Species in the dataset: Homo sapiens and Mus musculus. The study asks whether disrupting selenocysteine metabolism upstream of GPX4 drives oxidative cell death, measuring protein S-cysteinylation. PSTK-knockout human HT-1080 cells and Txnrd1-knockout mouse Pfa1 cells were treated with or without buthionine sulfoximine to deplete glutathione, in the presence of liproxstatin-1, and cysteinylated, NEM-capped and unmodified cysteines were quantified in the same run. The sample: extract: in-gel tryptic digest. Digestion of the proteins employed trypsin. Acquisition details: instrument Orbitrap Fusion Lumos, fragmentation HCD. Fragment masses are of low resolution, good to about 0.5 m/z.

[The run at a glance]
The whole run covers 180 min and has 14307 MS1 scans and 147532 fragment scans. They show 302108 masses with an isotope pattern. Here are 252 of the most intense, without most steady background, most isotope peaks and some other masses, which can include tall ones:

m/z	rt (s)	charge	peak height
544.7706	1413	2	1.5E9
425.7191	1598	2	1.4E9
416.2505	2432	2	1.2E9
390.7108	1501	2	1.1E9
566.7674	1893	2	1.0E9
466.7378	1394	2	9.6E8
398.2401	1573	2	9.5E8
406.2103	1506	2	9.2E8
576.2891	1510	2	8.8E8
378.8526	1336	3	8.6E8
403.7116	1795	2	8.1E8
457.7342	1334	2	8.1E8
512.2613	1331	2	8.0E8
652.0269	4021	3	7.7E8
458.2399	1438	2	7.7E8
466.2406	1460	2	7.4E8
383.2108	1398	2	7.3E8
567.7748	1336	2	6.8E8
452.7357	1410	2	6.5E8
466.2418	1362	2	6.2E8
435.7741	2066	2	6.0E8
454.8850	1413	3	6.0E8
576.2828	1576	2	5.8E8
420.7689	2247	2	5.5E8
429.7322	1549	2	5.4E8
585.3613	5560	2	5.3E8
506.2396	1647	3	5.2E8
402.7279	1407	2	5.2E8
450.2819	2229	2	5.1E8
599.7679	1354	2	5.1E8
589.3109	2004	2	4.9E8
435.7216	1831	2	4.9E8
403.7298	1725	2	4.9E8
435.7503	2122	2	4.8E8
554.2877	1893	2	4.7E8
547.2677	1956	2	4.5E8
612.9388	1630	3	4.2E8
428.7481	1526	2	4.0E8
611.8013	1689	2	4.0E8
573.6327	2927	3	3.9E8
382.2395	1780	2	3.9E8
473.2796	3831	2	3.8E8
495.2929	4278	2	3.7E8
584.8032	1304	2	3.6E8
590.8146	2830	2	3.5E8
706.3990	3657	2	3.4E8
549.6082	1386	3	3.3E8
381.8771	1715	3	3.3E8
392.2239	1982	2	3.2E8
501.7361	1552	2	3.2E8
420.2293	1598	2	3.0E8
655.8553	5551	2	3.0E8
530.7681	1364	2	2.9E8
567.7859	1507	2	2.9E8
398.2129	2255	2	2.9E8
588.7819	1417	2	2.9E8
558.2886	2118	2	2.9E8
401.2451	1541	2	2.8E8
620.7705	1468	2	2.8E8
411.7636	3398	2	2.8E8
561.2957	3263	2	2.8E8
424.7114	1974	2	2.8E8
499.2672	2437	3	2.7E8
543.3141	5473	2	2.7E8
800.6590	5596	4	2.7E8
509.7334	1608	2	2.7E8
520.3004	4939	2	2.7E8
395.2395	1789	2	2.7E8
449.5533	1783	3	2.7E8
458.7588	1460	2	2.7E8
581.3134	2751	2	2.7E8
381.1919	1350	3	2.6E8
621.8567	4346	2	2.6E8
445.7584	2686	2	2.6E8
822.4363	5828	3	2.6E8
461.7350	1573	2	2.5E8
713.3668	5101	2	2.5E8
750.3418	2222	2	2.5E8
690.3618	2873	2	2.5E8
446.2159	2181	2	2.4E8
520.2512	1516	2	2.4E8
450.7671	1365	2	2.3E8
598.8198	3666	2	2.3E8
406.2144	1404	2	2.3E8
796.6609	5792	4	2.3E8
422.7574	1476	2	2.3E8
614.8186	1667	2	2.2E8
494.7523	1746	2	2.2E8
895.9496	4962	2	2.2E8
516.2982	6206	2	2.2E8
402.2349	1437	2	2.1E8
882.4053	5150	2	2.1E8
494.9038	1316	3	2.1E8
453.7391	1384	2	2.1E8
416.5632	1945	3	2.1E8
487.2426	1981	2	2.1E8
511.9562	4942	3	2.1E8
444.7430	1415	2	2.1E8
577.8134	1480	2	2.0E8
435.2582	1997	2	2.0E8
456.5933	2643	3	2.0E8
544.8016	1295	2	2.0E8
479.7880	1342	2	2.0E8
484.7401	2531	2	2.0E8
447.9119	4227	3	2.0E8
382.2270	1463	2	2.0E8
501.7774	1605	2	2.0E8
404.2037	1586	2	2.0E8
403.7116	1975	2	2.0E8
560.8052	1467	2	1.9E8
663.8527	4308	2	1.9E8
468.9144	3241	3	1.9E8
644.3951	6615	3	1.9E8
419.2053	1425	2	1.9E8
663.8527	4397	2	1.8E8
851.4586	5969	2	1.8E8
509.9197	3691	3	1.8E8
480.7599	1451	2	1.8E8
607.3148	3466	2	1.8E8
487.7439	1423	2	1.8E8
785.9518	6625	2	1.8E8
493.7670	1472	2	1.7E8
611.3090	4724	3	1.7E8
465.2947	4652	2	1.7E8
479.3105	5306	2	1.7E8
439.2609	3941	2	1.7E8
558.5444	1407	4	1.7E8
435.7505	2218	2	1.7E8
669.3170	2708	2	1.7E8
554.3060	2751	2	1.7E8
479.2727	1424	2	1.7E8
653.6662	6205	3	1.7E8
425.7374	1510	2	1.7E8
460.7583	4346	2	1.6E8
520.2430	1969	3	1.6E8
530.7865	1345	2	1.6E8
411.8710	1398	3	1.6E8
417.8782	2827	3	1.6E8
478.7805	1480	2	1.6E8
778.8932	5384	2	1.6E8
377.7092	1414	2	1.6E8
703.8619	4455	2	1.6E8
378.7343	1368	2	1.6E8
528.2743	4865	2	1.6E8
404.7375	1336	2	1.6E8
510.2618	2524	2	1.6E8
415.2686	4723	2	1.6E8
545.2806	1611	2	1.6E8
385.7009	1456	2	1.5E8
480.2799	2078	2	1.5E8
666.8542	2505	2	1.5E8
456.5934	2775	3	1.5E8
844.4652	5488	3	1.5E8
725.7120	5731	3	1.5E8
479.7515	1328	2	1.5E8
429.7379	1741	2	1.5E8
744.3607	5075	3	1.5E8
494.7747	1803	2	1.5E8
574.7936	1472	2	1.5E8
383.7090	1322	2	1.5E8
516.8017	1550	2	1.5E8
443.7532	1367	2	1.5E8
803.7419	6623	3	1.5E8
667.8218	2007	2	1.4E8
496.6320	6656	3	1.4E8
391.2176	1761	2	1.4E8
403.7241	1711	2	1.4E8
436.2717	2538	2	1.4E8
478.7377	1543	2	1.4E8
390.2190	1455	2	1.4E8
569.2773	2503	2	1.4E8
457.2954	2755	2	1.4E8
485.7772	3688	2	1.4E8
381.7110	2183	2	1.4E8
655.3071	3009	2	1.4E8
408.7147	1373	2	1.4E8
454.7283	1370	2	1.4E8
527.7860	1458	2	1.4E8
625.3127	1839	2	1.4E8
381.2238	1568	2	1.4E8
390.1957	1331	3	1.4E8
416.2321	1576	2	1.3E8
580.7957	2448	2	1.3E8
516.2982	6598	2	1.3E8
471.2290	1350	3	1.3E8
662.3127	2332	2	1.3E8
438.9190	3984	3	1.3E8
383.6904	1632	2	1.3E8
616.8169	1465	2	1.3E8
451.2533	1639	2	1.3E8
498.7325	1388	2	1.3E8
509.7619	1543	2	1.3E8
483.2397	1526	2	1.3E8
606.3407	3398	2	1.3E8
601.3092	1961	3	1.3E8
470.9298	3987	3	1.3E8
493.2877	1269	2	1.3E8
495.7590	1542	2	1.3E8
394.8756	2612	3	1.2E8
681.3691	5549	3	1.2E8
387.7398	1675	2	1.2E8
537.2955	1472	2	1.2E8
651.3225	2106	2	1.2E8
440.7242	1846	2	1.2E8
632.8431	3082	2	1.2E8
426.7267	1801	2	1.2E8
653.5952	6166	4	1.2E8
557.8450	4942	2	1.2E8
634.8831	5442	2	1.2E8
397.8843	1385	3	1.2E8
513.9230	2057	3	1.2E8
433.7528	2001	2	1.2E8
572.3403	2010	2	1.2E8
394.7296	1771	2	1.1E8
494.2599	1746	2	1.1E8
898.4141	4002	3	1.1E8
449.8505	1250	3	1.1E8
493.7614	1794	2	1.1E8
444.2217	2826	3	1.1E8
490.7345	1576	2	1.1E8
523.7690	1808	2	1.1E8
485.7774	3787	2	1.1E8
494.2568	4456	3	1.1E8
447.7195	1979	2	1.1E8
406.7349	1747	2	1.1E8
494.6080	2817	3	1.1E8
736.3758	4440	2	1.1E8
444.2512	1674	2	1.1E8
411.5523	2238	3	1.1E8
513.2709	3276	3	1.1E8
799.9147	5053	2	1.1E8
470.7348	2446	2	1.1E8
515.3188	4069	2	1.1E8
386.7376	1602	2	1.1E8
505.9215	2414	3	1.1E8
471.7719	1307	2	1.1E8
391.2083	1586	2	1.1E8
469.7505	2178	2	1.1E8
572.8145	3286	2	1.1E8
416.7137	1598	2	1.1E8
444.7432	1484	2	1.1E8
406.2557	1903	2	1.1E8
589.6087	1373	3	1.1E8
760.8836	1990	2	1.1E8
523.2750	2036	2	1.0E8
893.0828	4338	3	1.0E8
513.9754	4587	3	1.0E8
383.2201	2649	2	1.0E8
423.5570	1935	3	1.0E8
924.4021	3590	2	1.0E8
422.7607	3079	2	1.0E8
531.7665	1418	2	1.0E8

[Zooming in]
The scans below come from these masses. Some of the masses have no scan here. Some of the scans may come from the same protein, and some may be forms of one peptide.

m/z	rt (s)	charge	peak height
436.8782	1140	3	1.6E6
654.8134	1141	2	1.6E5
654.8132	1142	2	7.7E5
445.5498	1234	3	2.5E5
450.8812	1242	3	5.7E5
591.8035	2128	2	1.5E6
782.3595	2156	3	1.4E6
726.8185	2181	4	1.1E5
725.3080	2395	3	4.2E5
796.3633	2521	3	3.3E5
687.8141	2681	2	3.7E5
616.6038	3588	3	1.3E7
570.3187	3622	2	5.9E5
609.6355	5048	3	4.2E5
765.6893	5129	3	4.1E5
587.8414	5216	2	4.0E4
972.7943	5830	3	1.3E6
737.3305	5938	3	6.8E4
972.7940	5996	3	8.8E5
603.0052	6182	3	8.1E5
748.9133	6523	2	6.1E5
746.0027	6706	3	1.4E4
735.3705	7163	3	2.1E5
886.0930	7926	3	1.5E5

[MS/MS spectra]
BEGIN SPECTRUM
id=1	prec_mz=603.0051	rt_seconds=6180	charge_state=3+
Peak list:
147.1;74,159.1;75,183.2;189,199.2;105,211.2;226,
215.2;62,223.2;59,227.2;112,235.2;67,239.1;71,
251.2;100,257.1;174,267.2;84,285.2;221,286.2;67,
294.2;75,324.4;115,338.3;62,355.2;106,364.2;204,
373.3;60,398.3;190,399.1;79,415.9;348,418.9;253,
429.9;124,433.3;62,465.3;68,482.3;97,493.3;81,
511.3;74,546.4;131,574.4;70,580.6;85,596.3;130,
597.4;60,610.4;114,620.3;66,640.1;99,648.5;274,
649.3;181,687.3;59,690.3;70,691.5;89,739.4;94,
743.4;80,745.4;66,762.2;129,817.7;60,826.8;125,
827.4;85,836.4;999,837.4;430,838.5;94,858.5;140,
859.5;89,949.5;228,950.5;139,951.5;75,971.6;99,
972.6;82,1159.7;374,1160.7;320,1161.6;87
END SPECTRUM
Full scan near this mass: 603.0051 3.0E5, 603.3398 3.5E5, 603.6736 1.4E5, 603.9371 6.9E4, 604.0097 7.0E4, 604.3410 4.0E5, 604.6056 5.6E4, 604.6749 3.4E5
Peaks accounted for: [(147.1, "y1"), (257.1, "a2"), (267.2, "b2-H2O"), (285.2, "b2"), (294.2, "y2"), (373.3, "b6++"), (398.3, "b3"), (418.9, "y7++"), (429.9, "b7++"), (433.3, "y11+++"), (482.3, "y4"), (493.3, "b4-H2O"), (511.3, "b4"), (580.6, "y10++"), (610.4, "y5"), (648.5, "b5"), (739.4, "y6"), (745.4, "b6"), (762.2, "y13++"), (826.8, "y14++"), (836.4, "y7"), (837.4, "y7 iso1"), (858.5, "b7"), (859.5, "b7 iso1"), (949.5, "y8"), (950.5, "y8 iso1"), (971.6, "b8"), (1159.7, "y10"), (1160.7, "y10 iso1")]
Interpretation: (ac)-LELLHPIIPEQSTFK
Confidence: 80%
Alternatives: another sequence or form (prob. 20%)
Protein: Protein SGT1 homolog (SUGT1, Q9Y2Z0, Homo sapiens), if the peptide is right

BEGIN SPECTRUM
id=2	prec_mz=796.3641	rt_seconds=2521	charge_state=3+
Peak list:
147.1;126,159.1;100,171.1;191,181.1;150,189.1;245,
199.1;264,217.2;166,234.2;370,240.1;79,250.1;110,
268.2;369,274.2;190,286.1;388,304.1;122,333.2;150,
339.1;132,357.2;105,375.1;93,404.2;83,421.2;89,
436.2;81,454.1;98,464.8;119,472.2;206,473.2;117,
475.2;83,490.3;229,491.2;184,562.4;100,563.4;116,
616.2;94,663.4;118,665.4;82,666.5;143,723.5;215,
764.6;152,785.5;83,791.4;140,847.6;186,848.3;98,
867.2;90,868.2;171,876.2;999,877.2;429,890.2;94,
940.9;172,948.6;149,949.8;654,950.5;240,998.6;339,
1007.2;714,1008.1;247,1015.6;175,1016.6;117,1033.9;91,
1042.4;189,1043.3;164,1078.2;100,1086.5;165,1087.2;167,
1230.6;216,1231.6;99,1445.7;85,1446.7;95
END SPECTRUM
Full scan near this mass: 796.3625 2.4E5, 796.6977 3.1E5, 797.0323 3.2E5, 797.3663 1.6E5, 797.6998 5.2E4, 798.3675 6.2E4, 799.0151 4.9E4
Peaks accounted for: [(147.1, "y1"), (189.1, "a2"), (199.1, "b2-H2O"), (217.2, "b2 or y2-NH3"), (234.2, "y2"), (286.1, "b3-H2O"), (304.1, "b3"), (333.2, "y3"), (357.2, "b4-H2O"), (375.1, "b4"), (404.2, "y4"), (464.8, "y9++"), (472.2, "b5-H2O"), (490.3, "b5"), (562.4, "y6"), (563.4, "y11-H2O++"), (616.2, "y12++"), (663.4, "y7"), (666.5, "y13++"), (723.5, "y14++"), (791.4, "y8"), (847.6, "y16++"), (876.2, "y17++"), (949.8, "y18++"), (1007.2, "y19++"), (1015.6, "y10"), (1016.6, "y10 iso1"), (1042.4, "y20++"), (1086.5, "y21++"), (1230.6, "y12"), (1231.6, "y12 iso1"), (1445.7, "y14"), (1446.7, "y14 iso1")]
Interpretation: (ac)-SSSADFGTFNTSQSHQTASAVSK
Confidence: 85%
Alternatives: another sequence or form (prob. 15%)
Protein: Arf-GAP domain and FG repeat-containing protein 1 (AGFG1, P52594, Homo sapiens)

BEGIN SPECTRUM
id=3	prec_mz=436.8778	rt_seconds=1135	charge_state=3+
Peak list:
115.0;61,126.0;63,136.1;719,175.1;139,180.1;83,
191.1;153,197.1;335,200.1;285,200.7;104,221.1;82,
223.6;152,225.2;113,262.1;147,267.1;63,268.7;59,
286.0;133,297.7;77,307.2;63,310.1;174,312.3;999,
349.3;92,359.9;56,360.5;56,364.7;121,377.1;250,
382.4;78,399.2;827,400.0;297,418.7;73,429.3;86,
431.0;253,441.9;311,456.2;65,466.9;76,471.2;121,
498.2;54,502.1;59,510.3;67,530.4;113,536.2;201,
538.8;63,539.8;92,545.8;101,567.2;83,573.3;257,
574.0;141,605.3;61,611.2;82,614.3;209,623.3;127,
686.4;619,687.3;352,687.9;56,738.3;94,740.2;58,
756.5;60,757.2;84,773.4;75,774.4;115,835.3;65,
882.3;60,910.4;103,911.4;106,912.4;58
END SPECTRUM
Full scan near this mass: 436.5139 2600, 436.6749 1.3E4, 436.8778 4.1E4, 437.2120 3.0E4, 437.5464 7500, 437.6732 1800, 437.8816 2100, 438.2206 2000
Peaks accounted for: [(136.1, "imm Y"), (175.1, "y1"), (200.1, "y3++"), (221.1, "b2"), (262.1, "y2"), (268.7, "y4++"), (312.3, "y5++"), (377.1, "b3"), (399.2, "y3"), (400.0, "y3 iso1"), (418.7, "y7++"), (431.0, "precursor-H2O+++"), (466.9, "y8++"), (536.2, "y4"), (573.3, "y10++"), (605.3, "y5-H2O"), (623.3, "y5"), (686.4, "b6"), (687.3, "b6 iso1"), (738.3, "y6"), (773.4, "b7"), (835.3, "y7"), (910.4, "b8")]
Interpretation: YGRPPDSHHSR
Confidence: 99%
Protein: Serine/arginine-rich splicing factor 2 (SRSF2, Q01130, Homo sapiens)

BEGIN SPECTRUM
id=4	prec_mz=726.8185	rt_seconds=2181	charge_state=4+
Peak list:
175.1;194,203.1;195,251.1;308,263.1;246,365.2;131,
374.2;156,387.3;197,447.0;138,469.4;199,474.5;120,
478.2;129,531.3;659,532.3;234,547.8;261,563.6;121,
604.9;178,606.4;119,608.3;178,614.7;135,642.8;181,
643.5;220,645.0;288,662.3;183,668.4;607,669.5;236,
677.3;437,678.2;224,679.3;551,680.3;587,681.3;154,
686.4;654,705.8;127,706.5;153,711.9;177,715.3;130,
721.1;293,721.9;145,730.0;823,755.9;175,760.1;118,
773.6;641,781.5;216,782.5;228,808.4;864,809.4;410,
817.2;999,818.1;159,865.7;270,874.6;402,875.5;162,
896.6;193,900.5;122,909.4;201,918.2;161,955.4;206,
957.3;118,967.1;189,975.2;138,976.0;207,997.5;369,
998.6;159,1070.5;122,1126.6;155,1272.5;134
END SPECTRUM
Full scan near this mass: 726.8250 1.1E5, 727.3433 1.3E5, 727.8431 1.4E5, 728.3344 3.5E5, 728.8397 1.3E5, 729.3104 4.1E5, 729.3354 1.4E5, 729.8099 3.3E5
Peaks accounted for: [(251.1, "b2"), (365.2, "b3"), (387.3, "y3"), (478.2, "b8++"), (531.3, "y5"), (532.3, "y5 iso1"), (608.3, "b5"), (642.8, "y12++"), (662.3, "b6-NH3"), (668.4, "y6"), (669.5, "y6 iso1"), (677.3, "y13-H2O++"), (679.3, "b6"), (680.3, "b12++"), (686.4, "y13++"), (721.1, "y14-H2O++"), (730.0, "y14++"), (773.6, "y15++"), (781.5, "y7"), (808.4, "b7"), (809.4, "b7 iso1"), (817.2, "y16++"), (874.6, "y17++"), (896.6, "y8"), (918.2, "y18++"), (955.4, "b8"), (997.5, "y9"), (998.6, "y9 iso1"), (1070.5, "b9"), (1126.6, "y10"), (1272.5, "b11")]
Interpretation: LHNENAEM(ox)DSDSSSSGTETDLHGSLRV
Confidence: 99%
Protein: Ubiquitin-conjugating enzyme E2 Z (UBE2Z, Q9H832, Homo sapiens)

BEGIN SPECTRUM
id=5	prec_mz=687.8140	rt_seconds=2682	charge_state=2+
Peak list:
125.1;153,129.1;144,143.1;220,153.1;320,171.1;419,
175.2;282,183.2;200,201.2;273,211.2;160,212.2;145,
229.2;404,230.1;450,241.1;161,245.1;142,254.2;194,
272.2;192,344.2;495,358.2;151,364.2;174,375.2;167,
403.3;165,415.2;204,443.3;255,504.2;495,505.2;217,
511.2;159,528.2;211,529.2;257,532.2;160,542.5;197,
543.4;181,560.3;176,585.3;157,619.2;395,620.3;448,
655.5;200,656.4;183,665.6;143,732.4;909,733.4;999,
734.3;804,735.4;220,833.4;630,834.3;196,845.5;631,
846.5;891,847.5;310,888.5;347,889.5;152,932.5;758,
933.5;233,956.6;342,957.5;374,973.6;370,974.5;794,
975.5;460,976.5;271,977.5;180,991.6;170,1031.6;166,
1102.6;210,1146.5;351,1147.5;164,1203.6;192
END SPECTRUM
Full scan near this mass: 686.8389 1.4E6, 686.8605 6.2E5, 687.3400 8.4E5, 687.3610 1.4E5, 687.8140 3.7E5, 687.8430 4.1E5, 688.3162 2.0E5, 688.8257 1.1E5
Peaks accounted for: [(175.2, "y1"), (201.2, "a2"), (211.2, "b2-H2O"), (229.2, "b2"), (344.2, "b3"), (403.3, "y2"), (415.2, "a4"), (443.3, "b4"), (532.2, "y3"), (542.5, "b5"), (734.3, "y5"), (735.4, "y5 iso1"), (833.4, "y6"), (834.3, "y6 iso1"), (932.5, "y7"), (933.5, "y7 iso1"), (1031.6, "y8"), (1146.5, "y9"), (1147.5, "y9 iso1")]
Interpretation: VEDVVVSDEC(nem)R
Confidence: 99%
Protein: Glucosamine 6-phosphate N-acetyltransferase (GNPNAT1, Q96EK6, Homo sapiens)

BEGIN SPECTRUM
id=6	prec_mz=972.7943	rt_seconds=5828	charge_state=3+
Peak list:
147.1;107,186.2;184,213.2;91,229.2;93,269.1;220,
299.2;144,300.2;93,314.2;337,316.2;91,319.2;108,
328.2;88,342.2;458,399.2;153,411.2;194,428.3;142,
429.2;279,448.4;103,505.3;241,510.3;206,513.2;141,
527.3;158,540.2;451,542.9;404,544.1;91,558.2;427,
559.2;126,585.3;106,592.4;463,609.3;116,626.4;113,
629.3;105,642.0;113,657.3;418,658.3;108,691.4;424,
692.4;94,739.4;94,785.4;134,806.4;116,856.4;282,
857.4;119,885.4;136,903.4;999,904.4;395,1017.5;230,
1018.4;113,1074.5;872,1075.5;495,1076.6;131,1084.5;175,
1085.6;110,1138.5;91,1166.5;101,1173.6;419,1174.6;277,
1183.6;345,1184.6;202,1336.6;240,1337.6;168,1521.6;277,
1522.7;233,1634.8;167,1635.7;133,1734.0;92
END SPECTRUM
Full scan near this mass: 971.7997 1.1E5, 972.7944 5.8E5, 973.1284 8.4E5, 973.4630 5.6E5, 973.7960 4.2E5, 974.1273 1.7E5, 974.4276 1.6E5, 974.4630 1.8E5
Peaks accounted for: [(147.1, "y1"), (314.2, "a2"), (319.2, "y3"), (342.2, "b2"), (411.2, "b3-H2O"), (429.2, "b3"), (448.4, "y4"), (505.3, "y5"), (540.2, "b4-H2O"), (542.9, "b9++"), (558.2, "b4"), (559.2, "b4 iso1"), (592.4, "b10++"), (629.3, "a5"), (642.0, "b11++"), (657.3, "b5"), (658.3, "b5 iso1"), (691.4, "y7"), (692.4, "y7 iso1"), (785.4, "b6"), (806.4, "y8"), (856.4, "b7"), (857.4, "b7 iso1"), (885.4, "y9-H2O"), (903.4, "y9"), (904.4, "y9 iso1"), (1017.5, "y10"), (1018.4, "y10 iso1"), (1074.5, "y11"), (1075.5, "y11 iso1"), (1084.5, "b9"), (1085.6, "b9 iso1"), (1166.5, "b10-NH3"), (1173.6, "y12"), (1174.6, "y12 iso1"), (1183.6, "b10"), (1184.6, "b10 iso1"), (1336.6, "y13"), (1337.6, "y13 iso1"), (1521.6, "y15"), (1522.7, "y15 iso1"), (1634.8, "y16"), (1635.7, "y16 iso1"), (1734.0, "y17")]
Interpretation: C(nem)ISEVQANNVVLGQYVGNPDGEGEATK
Confidence: 99%
Protein: Glucose-6-phosphate 1-dehydrogenase (G6PD, P11413, Homo sapiens)

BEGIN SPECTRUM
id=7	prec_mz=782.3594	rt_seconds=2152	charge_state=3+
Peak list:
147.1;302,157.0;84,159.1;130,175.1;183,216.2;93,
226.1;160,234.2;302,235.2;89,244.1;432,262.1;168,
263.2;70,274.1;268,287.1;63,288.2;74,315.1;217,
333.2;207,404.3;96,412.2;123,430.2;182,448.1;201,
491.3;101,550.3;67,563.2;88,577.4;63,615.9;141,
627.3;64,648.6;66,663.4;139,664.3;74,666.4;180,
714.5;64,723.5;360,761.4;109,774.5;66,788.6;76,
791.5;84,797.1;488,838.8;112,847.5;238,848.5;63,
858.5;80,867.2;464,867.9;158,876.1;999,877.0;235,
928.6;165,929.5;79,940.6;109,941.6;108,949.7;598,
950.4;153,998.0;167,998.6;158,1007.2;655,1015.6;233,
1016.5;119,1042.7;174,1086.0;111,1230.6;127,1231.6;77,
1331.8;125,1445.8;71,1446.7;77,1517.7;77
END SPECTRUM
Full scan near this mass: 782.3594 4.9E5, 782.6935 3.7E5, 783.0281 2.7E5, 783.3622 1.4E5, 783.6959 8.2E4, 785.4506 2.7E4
Against scan 2, the neutral mass is about 42.01 Da lighter. Shared peaks include that scan's y12++, y14, y14++, y16++, y17++, y18++, y20++ and y21++. Shifted by that mass: that scan's b3 to 262.1, b5 to 448.1.
Peaks accounted for: [(147.1, "y1"), (157.0, "b2-H2O"), (175.1, "b2"), (234.2, "y2"), (244.1, "b3-H2O"), (262.1, "b3"), (315.1, "b4-H2O or y3-H2O"), (333.2, "y3 or b4"), (404.3, "y4"), (430.2, "b5-H2O"), (448.1, "b5"), (491.3, "y5"), (563.2, "y11-H2O++"), (615.9, "y12++"), (663.4, "y7"), (664.3, "y7 iso1"), (714.5, "y14-H2O++"), (723.5, "y14++"), (774.5, "y8-NH3"), (791.5, "y8"), (797.1, "y15++"), (847.5, "y16++"), (876.1, "y17++"), (928.6, "y9"), (929.5, "y9 iso1"), (940.6, "y18-H2O++"), (949.7, "y18++"), (998.0, "b20-H2O++ or y19-H2O++"), (1007.2, "y19++ or b20++"), (1015.6, "y10"), (1016.5, "y10 iso1"), (1042.7, "y20++"), (1086.0, "y21++"), (1230.6, "y12"), (1231.6, "y12 iso1"), (1331.8, "y13"), (1445.8, "y14"), (1446.7, "y14 iso1")]
Interpretation: SSSADFGTFNTSQSHQTASAVSK
Confidence: 99%
Protein: Arf-GAP domain and FG repeat-containing protein 1 (AGFG1, P52594, Homo sapiens)

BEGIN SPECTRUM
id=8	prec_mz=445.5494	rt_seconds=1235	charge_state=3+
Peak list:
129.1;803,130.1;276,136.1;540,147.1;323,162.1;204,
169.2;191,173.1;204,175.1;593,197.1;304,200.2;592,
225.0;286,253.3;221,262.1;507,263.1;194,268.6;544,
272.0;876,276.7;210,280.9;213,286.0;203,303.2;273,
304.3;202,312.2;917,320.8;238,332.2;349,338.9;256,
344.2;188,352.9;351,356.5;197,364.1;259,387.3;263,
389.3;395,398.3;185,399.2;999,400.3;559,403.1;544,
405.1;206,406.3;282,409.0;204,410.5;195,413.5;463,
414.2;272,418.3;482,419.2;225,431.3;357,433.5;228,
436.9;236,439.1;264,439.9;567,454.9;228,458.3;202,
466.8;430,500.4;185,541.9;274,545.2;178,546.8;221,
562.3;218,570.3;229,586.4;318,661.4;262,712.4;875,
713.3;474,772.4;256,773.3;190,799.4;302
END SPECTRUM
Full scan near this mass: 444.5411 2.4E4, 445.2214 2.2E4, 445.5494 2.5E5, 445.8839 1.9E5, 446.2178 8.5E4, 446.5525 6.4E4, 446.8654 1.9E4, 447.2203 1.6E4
Relative to scan 3, this peptide measures about 26.01 Da heavier. Recurring here: that scan's y1, y2, y3, y3++, y5++, y7++ and y8++. Shifted by that mass: that scan's b3 to 403.1, b6 to 712.4, b7 to 799.4.
Peaks accounted for: [(136.1, "imm Y"), (162.1, "a1"), (175.1, "y1"), (200.2, "y3++"), (262.1, "y2"), (312.2, "y5++"), (399.2, "y3"), (403.1, "b3"), (418.3, "y7++"), (439.9, "precursor-H2O+++"), (466.8, "y8++"), (545.2, "y9++"), (712.4, "b6"), (713.3, "b6 iso1"), (799.4, "b7")]
Interpretation: (+26)-YGRPPDSHHSR
Confidence: 70%
Alternatives: another sequence or form (prob. 30%)
Protein: Serine/arginine-rich splicing factor 2 (SRSF2, Q01130, Homo sapiens), if the peptide is right

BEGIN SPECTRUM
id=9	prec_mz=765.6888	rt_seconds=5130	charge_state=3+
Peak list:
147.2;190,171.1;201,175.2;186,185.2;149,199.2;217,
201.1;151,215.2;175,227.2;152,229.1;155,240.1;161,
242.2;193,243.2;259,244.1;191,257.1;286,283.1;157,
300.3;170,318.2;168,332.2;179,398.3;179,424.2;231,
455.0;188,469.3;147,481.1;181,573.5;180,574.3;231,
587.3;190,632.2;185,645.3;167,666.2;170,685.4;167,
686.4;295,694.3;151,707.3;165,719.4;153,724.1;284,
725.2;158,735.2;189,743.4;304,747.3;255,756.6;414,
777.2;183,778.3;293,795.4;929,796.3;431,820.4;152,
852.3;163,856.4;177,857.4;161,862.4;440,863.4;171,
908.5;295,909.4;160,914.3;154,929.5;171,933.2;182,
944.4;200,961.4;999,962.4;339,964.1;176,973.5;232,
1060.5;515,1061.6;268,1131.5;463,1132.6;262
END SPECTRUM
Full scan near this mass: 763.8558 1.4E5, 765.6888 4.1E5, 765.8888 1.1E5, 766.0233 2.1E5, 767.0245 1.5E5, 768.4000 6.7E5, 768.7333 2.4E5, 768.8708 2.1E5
Peaks accounted for: [(147.2, "y1"), (171.1, "b1"), (201.1, "y2-NH3"), (318.2, "b2"), (332.2, "y3"), (632.2, "y6"), (694.3, "y13++"), (707.3, "b5-NH3"), (747.3, "y7"), (778.3, "b6-NH3"), (795.4, "b6"), (796.3, "b6 iso1"), (862.4, "y8"), (863.4, "y8 iso1"), (944.4, "y9-NH3"), (961.4, "y9"), (962.4, "y9 iso1"), (973.5, "b17-H2O++"), (1060.5, "y10"), (1061.6, "y10 iso1"), (1131.5, "y11"), (1132.6, "y11 iso1")]
Interpretation: (ac)-QFYDQALQQAVVDDDANNAK
Confidence: 90%
Protein: CD81 antigen (CD81, P60033, Homo sapiens)

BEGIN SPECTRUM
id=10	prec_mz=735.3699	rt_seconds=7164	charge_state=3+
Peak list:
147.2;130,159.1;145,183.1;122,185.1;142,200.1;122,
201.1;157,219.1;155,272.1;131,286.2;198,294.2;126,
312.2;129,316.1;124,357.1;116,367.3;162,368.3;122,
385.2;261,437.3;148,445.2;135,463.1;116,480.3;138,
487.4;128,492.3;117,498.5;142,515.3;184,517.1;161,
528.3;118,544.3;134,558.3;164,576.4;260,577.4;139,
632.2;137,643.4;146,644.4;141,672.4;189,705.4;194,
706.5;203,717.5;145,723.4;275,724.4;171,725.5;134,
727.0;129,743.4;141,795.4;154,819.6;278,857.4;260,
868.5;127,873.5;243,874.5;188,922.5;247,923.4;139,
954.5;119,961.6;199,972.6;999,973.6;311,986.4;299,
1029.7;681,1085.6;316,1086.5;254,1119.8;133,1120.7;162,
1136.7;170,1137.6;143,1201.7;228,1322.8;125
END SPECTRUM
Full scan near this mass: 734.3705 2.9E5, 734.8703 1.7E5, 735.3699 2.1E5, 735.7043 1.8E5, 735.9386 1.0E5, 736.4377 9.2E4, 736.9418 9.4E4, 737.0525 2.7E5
Peaks accounted for: [(147.2, "y1"), (294.2, "y2"), (437.3, "b8++"), (463.1, "b4"), (528.3, "y4"), (558.3, "b5-H2O"), (576.4, "b5"), (643.4, "y5"), (857.4, "y7"), (873.5, "b8"), (972.6, "b9"), (973.6, "b9 iso1"), (986.4, "y8"), (1029.7, "b18++"), (1085.6, "y9"), (1086.5, "y9 iso1"), (1119.8, "b10")]
Interpretation: (ac)-LHLGIPEAVFVEDVDSFM(ox)K
Confidence: 85%
Alternatives: another sequence or form (prob. 15%)
Protein: Prefoldin subunit 3 (VBP1, P61758, Homo sapiens)

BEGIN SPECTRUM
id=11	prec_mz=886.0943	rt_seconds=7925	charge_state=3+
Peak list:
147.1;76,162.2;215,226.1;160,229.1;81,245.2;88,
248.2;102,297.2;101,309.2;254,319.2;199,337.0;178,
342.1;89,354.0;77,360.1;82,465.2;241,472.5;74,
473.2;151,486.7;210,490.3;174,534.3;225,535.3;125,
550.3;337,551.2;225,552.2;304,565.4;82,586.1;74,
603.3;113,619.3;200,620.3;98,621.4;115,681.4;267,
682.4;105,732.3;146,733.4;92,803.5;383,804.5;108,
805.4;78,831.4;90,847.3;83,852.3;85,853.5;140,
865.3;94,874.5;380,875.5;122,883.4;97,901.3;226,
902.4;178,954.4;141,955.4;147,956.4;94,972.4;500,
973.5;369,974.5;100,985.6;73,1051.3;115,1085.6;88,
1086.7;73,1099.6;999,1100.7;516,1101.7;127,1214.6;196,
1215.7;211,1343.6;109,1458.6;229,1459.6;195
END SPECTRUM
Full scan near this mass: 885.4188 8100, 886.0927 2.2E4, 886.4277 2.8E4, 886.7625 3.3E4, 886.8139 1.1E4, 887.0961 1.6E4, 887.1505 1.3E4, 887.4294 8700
Peaks accounted for: [(147.1, "y1"), (248.2, "y2"), (309.2, "a2"), (319.2, "b2-H2O"), (337.0, "b2"), (465.2, "b3"), (473.2, "y4-NH3"), (486.7, "b8++"), (490.3, "y4"), (550.3, "y10++"), (552.2, "b4"), (619.3, "y5"), (620.3, "y5 iso1"), (681.4, "b5-H2O"), (682.4, "b5-H2O iso1"), (732.3, "y6"), (803.5, "y7"), (804.5, "y7 iso1"), (874.5, "y8"), (875.5, "y8 iso1"), (901.3, "b7"), (955.4, "b8-NH3"), (956.4, "b8-NH3 iso1"), (972.4, "b8"), (973.5, "b8 iso1"), (985.6, "y9-NH3"), (1085.6, "b9"), (1086.7, "b9 iso1"), (1099.6, "y10"), (1100.7, "y10 iso1"), (1214.6, "y11"), (1343.6, "y12"), (1458.6, "y13"), (1459.6, "y13 iso1")]
Interpretation: (ac)-FFQSFSDALIDEDPQAALEELTK
Confidence: 70%
Alternatives: another sequence or form (prob. 30%)
Protein: Protein SGT1 homolog (SUGT1, Q9Y2Z0, Homo sapiens), if the peptide is right

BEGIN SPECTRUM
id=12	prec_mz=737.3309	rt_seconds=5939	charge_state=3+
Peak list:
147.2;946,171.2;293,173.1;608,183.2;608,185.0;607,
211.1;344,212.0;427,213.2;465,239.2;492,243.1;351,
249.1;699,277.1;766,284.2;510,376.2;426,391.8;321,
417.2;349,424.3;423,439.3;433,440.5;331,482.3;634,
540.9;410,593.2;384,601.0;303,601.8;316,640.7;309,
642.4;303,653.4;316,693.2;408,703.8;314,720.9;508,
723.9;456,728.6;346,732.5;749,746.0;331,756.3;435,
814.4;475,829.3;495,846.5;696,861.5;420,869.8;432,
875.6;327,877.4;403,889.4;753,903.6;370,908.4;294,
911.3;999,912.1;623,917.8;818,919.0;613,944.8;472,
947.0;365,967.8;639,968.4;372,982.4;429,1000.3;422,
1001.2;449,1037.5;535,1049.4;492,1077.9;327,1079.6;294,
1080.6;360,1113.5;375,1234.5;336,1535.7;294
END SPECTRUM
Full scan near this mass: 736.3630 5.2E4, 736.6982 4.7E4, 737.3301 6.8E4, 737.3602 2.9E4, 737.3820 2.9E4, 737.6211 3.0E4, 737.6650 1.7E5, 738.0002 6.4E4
Peaks accounted for: [(147.2, "y1"), (249.1, "a2"), (277.1, "b2"), (376.2, "b3"), (424.3, "y3"), (756.3, "b12++"), (829.3, "y6"), (889.4, "y13++"), (917.8, "y14++"), (967.8, "y15++"), (1079.6, "y8"), (1535.7, "y11")]
Interpretation: M(ox)EVGIEDC(nem)LHIEFEYNK
Confidence: 99%
Protein: Vacuolar protein sorting-associated protein 26A (VPS26A, O75436, Homo sapiens) (or a close relative)

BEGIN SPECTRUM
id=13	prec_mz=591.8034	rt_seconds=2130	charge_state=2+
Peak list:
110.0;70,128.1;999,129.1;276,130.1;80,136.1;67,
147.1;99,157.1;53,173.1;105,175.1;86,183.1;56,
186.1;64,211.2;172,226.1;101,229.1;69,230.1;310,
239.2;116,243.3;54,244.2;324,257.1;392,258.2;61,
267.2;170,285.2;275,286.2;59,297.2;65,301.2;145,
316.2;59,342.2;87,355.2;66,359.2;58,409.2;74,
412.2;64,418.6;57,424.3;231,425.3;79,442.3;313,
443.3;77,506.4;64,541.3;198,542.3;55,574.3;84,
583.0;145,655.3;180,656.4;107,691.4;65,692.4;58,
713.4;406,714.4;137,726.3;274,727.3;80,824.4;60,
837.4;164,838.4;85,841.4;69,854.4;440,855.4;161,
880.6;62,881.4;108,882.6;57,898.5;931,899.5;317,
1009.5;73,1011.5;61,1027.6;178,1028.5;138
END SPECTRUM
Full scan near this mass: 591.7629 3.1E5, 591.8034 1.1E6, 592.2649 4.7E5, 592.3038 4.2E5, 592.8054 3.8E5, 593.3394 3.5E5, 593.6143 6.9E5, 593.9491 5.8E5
Peaks accounted for: [(128.1, "a1"), (147.1, "y1"), (226.1, "y2-H2O"), (244.2, "y2"), (257.1, "a2"), (267.2, "b2-H2O"), (285.2, "b2"), (342.2, "b3"), (424.3, "y4-H2O"), (442.3, "y4"), (443.3, "y4 iso1"), (541.3, "y5"), (542.3, "y5 iso1"), (583.0, "precursor-H2O++"), (656.4, "y6"), (713.4, "y7"), (714.4, "y7 iso1"), (824.4, "y8-NH3"), (838.4, "b8"), (841.4, "y8"), (880.6, "y9-H2O"), (881.4, "y9-NH3"), (882.6, "y9-NH3 iso1"), (898.5, "y9"), (899.5, "y9 iso1"), (1009.5, "y10-H2O"), (1027.6, "y10"), (1028.5, "y10 iso1")]
Interpretation: (ac)-LEGQGDVPTPK
Confidence: 75%
Alternatives: another sequence or form (prob. 25%)
Protein: Protein SGT1 homolog (SUGT1, Q9Y2Z0, Homo sapiens), if the peptide is right

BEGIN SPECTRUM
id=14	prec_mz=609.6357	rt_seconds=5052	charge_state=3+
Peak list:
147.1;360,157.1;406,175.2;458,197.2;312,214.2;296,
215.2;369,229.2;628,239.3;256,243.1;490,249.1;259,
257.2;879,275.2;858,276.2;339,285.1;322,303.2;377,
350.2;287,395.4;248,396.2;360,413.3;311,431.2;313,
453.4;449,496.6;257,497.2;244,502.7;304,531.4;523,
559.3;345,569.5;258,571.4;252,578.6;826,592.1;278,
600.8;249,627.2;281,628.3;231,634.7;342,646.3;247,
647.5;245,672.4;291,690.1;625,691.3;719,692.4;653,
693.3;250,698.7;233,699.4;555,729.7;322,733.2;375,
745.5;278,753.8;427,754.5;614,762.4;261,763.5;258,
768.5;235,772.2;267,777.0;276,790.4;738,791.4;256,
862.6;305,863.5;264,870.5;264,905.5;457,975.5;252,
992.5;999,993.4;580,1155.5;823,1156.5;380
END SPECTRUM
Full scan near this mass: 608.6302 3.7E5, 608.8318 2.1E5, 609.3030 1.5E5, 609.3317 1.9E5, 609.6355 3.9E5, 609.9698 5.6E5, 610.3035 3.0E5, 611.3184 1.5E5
Peaks accounted for: [(175.2, "y1"), (275.2, "a2"), (285.1, "b2-H2O or y2-H2O"), (303.2, "y2 or b2"), (396.2, "y7++"), (413.3, "b3-H2O"), (431.2, "b3"), (453.4, "y8++"), (496.6, "y9++"), (531.4, "y4"), (559.3, "b4"), (578.6, "y10++"), (634.7, "y11++"), (646.3, "y5"), (672.4, "b5"), (698.7, "y12++"), (790.4, "y7"), (791.4, "y7 iso1"), (905.5, "y8"), (992.5, "y9"), (993.4, "y9 iso1"), (1155.5, "y10"), (1156.5, "y10 iso1")]
Interpretation: (ac)-LFQQIYSDGSDEVKR
Confidence: 80%
Alternatives: another sequence or form (prob. 20%)
Protein: Protein SGT1 homolog (SUGT1, Q9Y2Z0, Homo sapiens), if the peptide is right

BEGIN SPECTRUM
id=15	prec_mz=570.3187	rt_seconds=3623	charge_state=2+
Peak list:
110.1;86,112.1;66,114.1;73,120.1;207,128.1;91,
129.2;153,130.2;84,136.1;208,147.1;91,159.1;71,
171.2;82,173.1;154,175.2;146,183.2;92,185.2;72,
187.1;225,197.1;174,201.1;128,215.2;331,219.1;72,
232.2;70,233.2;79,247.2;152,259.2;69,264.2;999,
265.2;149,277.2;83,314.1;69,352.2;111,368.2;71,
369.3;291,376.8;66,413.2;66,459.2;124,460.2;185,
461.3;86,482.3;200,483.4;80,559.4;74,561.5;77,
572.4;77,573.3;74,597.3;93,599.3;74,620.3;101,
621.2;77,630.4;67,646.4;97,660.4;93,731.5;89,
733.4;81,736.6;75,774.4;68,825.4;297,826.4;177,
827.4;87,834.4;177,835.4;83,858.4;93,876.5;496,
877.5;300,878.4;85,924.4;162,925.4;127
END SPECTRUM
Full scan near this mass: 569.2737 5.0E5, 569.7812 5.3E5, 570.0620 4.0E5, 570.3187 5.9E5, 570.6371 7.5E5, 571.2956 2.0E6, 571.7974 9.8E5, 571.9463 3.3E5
Peaks accounted for: none made
Interpretation: unassigned

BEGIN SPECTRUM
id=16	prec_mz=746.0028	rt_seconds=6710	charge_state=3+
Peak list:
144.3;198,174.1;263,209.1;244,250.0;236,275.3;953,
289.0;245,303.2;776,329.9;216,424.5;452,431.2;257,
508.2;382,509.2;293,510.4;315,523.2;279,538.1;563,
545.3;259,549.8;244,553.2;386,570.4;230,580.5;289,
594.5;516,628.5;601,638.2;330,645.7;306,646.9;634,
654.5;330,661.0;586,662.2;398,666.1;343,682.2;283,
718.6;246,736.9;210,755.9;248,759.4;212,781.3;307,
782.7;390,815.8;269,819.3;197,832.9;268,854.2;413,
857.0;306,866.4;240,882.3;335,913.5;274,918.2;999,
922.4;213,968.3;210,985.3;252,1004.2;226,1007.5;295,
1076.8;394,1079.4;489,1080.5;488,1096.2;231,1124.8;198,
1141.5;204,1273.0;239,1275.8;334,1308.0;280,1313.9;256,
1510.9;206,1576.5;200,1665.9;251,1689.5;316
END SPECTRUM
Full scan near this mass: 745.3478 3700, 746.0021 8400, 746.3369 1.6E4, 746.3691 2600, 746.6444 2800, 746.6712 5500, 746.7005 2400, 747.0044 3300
Peaks accounted for: [(174.1, "b1"), (275.3, "a2"), (303.2, "b2"), (424.5, "y3"), (431.2, "a4"), (523.2, "b8++"), (553.2, "y4"), (570.4, "b9-H2O++"), (645.7, "y15+++"), (759.4, "y11-H2O++"), (832.9, "y12++"), (918.2, "y14++"), (1079.4, "y8")]
Interpretation: (+26)-M(ox)EVGIEDC(nem)LHIEFEYNK
Confidence: 40%
Alternatives: another sequence or form (prob. 60%)
Protein: Vacuolar protein sorting-associated protein 26A (VPS26A, O75436, Homo sapiens) (or a close relative), if the peptide is right

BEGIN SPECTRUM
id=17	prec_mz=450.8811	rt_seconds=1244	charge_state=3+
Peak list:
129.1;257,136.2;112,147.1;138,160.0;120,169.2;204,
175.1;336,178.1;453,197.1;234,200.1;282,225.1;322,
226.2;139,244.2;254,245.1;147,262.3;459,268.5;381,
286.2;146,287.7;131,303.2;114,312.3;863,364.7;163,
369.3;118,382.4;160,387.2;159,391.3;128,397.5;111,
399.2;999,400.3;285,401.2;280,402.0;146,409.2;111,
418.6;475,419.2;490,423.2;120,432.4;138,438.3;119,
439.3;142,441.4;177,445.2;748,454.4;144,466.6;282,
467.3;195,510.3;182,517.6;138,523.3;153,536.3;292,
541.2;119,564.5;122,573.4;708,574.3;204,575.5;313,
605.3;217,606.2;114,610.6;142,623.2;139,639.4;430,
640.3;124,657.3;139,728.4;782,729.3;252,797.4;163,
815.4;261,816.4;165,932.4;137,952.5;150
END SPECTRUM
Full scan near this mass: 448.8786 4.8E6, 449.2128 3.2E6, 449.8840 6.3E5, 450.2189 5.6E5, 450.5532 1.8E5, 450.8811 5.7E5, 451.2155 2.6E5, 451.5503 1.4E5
Against scan 3, this peptide measures about 42.01 Da heavier. Recurring here: scan 3's y2, y3, y3++, y4, y5, y5++, y7++ and y10++. Moved by the same mass: scan 3's b3 to 419.2, b6 to 728.4, b7 to 815.4, b8 to 952.5.
Peaks accounted for: [(136.2, "imm Y"), (175.1, "y1"), (178.1, "a1"), (200.1, "y3++"), (244.2, "y2-H2O"), (262.3, "y2"), (312.3, "y5++"), (364.7, "b6++"), (391.3, "a3"), (399.2, "y3"), (400.3, "y3 iso1"), (418.6, "y7++"), (419.2, "b3"), (445.2, "precursor-H2O+++"), (536.3, "y4"), (573.4, "y10++"), (623.2, "y5"), (728.4, "b6"), (729.3, "b6 iso1"), (815.4, "b7"), (816.4, "b7 iso1"), (932.4, "y8"), (952.5, "b8")]
Interpretation: (ac)-YGRPPDSHHSR
Confidence: 90%
Protein: Serine/arginine-rich splicing factor 2 (SRSF2, Q01130, Homo sapiens)

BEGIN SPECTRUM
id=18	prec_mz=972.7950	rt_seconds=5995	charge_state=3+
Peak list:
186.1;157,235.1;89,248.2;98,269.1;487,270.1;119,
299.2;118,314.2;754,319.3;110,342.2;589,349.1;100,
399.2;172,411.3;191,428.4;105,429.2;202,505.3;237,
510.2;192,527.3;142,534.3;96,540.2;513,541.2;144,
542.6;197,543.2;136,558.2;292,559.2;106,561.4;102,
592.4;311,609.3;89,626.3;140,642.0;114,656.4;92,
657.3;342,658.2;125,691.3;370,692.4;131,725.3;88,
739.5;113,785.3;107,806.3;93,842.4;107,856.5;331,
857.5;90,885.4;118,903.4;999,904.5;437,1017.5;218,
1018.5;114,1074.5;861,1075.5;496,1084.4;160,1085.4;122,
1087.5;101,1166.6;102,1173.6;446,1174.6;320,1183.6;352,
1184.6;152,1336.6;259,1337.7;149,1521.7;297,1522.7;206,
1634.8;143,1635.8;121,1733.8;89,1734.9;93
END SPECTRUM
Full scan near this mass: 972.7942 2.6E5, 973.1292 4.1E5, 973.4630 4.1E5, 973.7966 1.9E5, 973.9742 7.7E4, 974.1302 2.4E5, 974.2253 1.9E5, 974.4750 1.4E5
Same precursor as scan 6, but 3 min later. Shared peaks include scan 6's y9, y10, y11, y12, y13, y15, y16 and y17.
Peaks accounted for: [(248.2, "y2"), (314.2, "a2"), (319.3, "y3"), (342.2, "b2"), (411.3, "b3-H2O"), (429.2, "b3"), (505.3, "y5"), (540.2, "b4-H2O"), (541.2, "b4-H2O iso1"), (558.2, "b4"), (559.2, "b4 iso1"), (592.4, "b10++"), (642.0, "b11++"), (657.3, "b5"), (658.2, "b5 iso1"), (691.3, "y7"), (692.4, "y7 iso1"), (785.3, "b6"), (806.3, "y8"), (856.5, "b7"), (857.5, "b7 iso1"), (885.4, "y9-H2O"), (903.4, "y9"), (904.5, "y9 iso1"), (1017.5, "y10"), (1018.5, "y10 iso1"), (1074.5, "y11"), (1075.5, "y11 iso1"), (1084.4, "b9"), (1085.4, "b9 iso1"), (1173.6, "y12"), (1174.6, "y12 iso1"), (1183.6, "b10"), (1184.6, "b10 iso1"), (1336.6, "y13"), (1337.7, "y13 iso1"), (1521.7, "y15"), (1522.7, "y15 iso1"), (1634.8, "y16"), (1635.8, "y16 iso1"), (1733.8, "y17"), (1734.9, "y17 iso1")]
Interpretation: C(nem)ISEVQANNVVLGQYVGNPDGEGEATK
Confidence: 99%
Protein: Glucose-6-phosphate 1-dehydrogenase (G6PD, P11413, Homo sapiens)

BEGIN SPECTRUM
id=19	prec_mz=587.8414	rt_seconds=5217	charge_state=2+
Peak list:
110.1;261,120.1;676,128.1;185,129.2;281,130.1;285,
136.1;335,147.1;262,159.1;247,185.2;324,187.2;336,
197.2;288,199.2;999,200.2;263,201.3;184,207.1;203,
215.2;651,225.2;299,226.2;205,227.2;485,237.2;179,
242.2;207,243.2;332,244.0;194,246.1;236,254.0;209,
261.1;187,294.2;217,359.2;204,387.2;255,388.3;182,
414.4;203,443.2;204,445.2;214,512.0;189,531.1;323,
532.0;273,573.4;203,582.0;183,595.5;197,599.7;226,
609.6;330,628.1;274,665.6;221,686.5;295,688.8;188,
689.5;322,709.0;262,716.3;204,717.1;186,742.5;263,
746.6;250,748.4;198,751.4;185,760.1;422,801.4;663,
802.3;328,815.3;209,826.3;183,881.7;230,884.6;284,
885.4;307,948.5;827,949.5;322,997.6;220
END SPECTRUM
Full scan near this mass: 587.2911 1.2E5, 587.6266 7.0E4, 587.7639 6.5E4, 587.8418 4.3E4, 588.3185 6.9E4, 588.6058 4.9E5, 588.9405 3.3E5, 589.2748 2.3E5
Peaks accounted for: [(130.1, "y1-NH3"), (147.1, "y1"), (199.2, "a2"), (227.2, "b2"), (242.2, "y2-H2O"), (359.2, "y3"), (573.4, "y5"), (686.5, "y6"), (801.4, "y7"), (802.3, "y7 iso1"), (948.5, "y8"), (949.5, "y8 iso1")]
Interpretation: ILM(ox)DLDVVLK
Confidence: 99%
Protein: Dual specificity mitogen-activated protein kinase kinase 7 (MAP2K7, O14733, Homo sapiens)

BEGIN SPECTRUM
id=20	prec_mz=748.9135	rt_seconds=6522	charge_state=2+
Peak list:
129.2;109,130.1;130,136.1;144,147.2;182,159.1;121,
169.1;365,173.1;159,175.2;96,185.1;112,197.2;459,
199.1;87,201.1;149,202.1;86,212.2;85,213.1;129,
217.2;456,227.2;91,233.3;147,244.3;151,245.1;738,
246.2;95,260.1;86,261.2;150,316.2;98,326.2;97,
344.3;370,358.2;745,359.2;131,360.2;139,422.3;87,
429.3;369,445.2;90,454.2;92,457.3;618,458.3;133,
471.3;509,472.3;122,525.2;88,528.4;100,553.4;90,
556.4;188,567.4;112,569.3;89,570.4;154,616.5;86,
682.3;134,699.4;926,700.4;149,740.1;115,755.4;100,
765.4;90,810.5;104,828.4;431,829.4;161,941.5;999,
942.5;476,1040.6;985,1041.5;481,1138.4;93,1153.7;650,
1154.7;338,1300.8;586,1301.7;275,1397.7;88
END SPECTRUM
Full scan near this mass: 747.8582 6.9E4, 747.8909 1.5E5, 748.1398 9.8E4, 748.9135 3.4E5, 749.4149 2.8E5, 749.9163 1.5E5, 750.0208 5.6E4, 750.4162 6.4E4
Peaks accounted for: [(129.2, "y1-H2O"), (130.1, "y1-NH3"), (147.2, "y1"), (169.1, "a2"), (197.2, "b2"), (260.1, "y2"), (316.2, "a3"), (326.2, "b3-H2O"), (344.3, "b3"), (429.3, "a4"), (454.2, "y4-NH3"), (457.3, "b4"), (458.3, "b4 iso1"), (471.3, "y4"), (472.3, "y4 iso1"), (528.4, "a5"), (556.4, "b5"), (682.3, "y5-NH3"), (699.4, "y5"), (700.4, "y5 iso1"), (740.1, "precursor-H2O++"), (828.4, "y6"), (829.4, "y6 iso1"), (941.5, "y7"), (942.5, "y7 iso1"), (1040.6, "y8"), (1041.5, "y8 iso1"), (1153.7, "y9"), (1154.7, "y9 iso1"), (1300.8, "y10"), (1301.7, "y10 iso1"), (1397.7, "y11")]
Interpretation: VPFLVLEC(nem)PNLK
Confidence: 98%
Protein: Oligosaccharyltransferase complex subunit OSTC (OSTC, Q9NRP0, Homo sapiens)

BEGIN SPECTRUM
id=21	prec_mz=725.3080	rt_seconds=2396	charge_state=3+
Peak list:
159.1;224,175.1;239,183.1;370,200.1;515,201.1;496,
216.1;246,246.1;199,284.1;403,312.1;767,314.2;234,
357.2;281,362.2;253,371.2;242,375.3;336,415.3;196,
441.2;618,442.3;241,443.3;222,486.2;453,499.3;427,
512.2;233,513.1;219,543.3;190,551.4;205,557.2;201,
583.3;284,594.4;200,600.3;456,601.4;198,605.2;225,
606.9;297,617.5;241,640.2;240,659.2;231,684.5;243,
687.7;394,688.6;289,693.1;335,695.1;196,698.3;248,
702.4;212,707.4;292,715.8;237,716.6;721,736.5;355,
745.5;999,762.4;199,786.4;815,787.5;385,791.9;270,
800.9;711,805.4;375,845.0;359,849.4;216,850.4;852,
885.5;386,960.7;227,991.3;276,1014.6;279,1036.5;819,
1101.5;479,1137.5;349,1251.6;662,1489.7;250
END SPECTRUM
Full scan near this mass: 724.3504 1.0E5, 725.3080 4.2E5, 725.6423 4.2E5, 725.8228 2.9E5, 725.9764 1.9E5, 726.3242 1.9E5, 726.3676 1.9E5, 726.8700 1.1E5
Peaks accounted for: [(159.1, "imm W"), (216.1, "y2-H2O"), (357.2, "b2"), (362.2, "y3"), (486.2, "b3"), (499.3, "y4"), (551.4, "y9++"), (557.2, "b4"), (583.3, "y5-NH3"), (600.3, "y5"), (601.4, "y5 iso1"), (606.9, "y16+++ or y10-H2O++"), (659.2, "y11++"), (687.7, "y12++"), (695.1, "b12++"), (745.5, "y13++"), (786.4, "y6"), (787.5, "y6 iso1"), (845.0, "y15++"), (885.5, "y7"), (1014.6, "y8"), (1101.5, "y9"), (1489.7, "y13")]
Interpretation: C(nem)QEAQN(deam)GSESEVWTHQSK
Confidence: 90%
Protein: Protein SGT1 homolog (SUGT1, Q9Y2Z0, Homo sapiens)

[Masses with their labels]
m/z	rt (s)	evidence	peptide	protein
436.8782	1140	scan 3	YGRPPDSHHSR	SRSF2
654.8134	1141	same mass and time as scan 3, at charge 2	YGRPPDSHHSR	SRSF2
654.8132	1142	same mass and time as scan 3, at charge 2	YGRPPDSHHSR	SRSF2
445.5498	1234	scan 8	(+26)-YGRPPDSHHSR (uncertain)	SRSF2, if the peptide is right
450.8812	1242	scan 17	(ac)-YGRPPDSHHSR	SRSF2
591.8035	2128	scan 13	(ac)-LEGQGDVPTPK (uncertain)	SUGT1, if the peptide is right
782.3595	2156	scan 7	SSSADFGTFNTSQSHQTASAVSK	AGFG1
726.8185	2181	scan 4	LHNENAEM(ox)DSDSSSSGTETDLHGSLRV	UBE2Z
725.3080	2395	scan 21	C(nem)QEAQN(deam)GSESEVWTHQSK	SUGT1
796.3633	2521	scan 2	(ac)-SSSADFGTFNTSQSHQTASAVSK	AGFG1
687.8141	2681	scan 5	VEDVVVSDEC(nem)R	GNPNAT1
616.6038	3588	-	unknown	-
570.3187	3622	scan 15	unknown	-
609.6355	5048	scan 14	(ac)-LFQQIYSDGSDEVKR (uncertain)	SUGT1, if the peptide is right
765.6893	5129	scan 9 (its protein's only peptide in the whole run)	(ac)-QFYDQALQQAVVDDDANNAK	CD81 (rests on one peptide)
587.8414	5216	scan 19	ILM(ox)DLDVVLK	MAP2K7
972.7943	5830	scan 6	C(nem)ISEVQANNVVLGQYVGNPDGEGEATK	G6PD
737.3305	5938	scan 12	M(ox)EVGIEDC(nem)LHIEFEYNK	VPS26A (or a close relative)
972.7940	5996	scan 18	C(nem)ISEVQANNVVLGQYVGNPDGEGEATK	G6PD
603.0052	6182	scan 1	(ac)-LELLHPIIPEQSTFK (uncertain)	SUGT1, if the peptide is right
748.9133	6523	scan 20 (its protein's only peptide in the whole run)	VPFLVLEC(nem)PNLK	OSTC (rests on one peptide)
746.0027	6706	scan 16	(+26)-M(ox)EVGIEDC(nem)LHIEFEYNK (only a guess)	VPS26A (or a close relative), if the peptide is right
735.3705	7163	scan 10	(ac)-LHLGIPEAVFVEDVDSFM(ox)K	VBP1
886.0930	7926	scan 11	(ac)-FFQSFSDALIDEDPQAALEELTK (uncertain)	SUGT1, if the peptide is right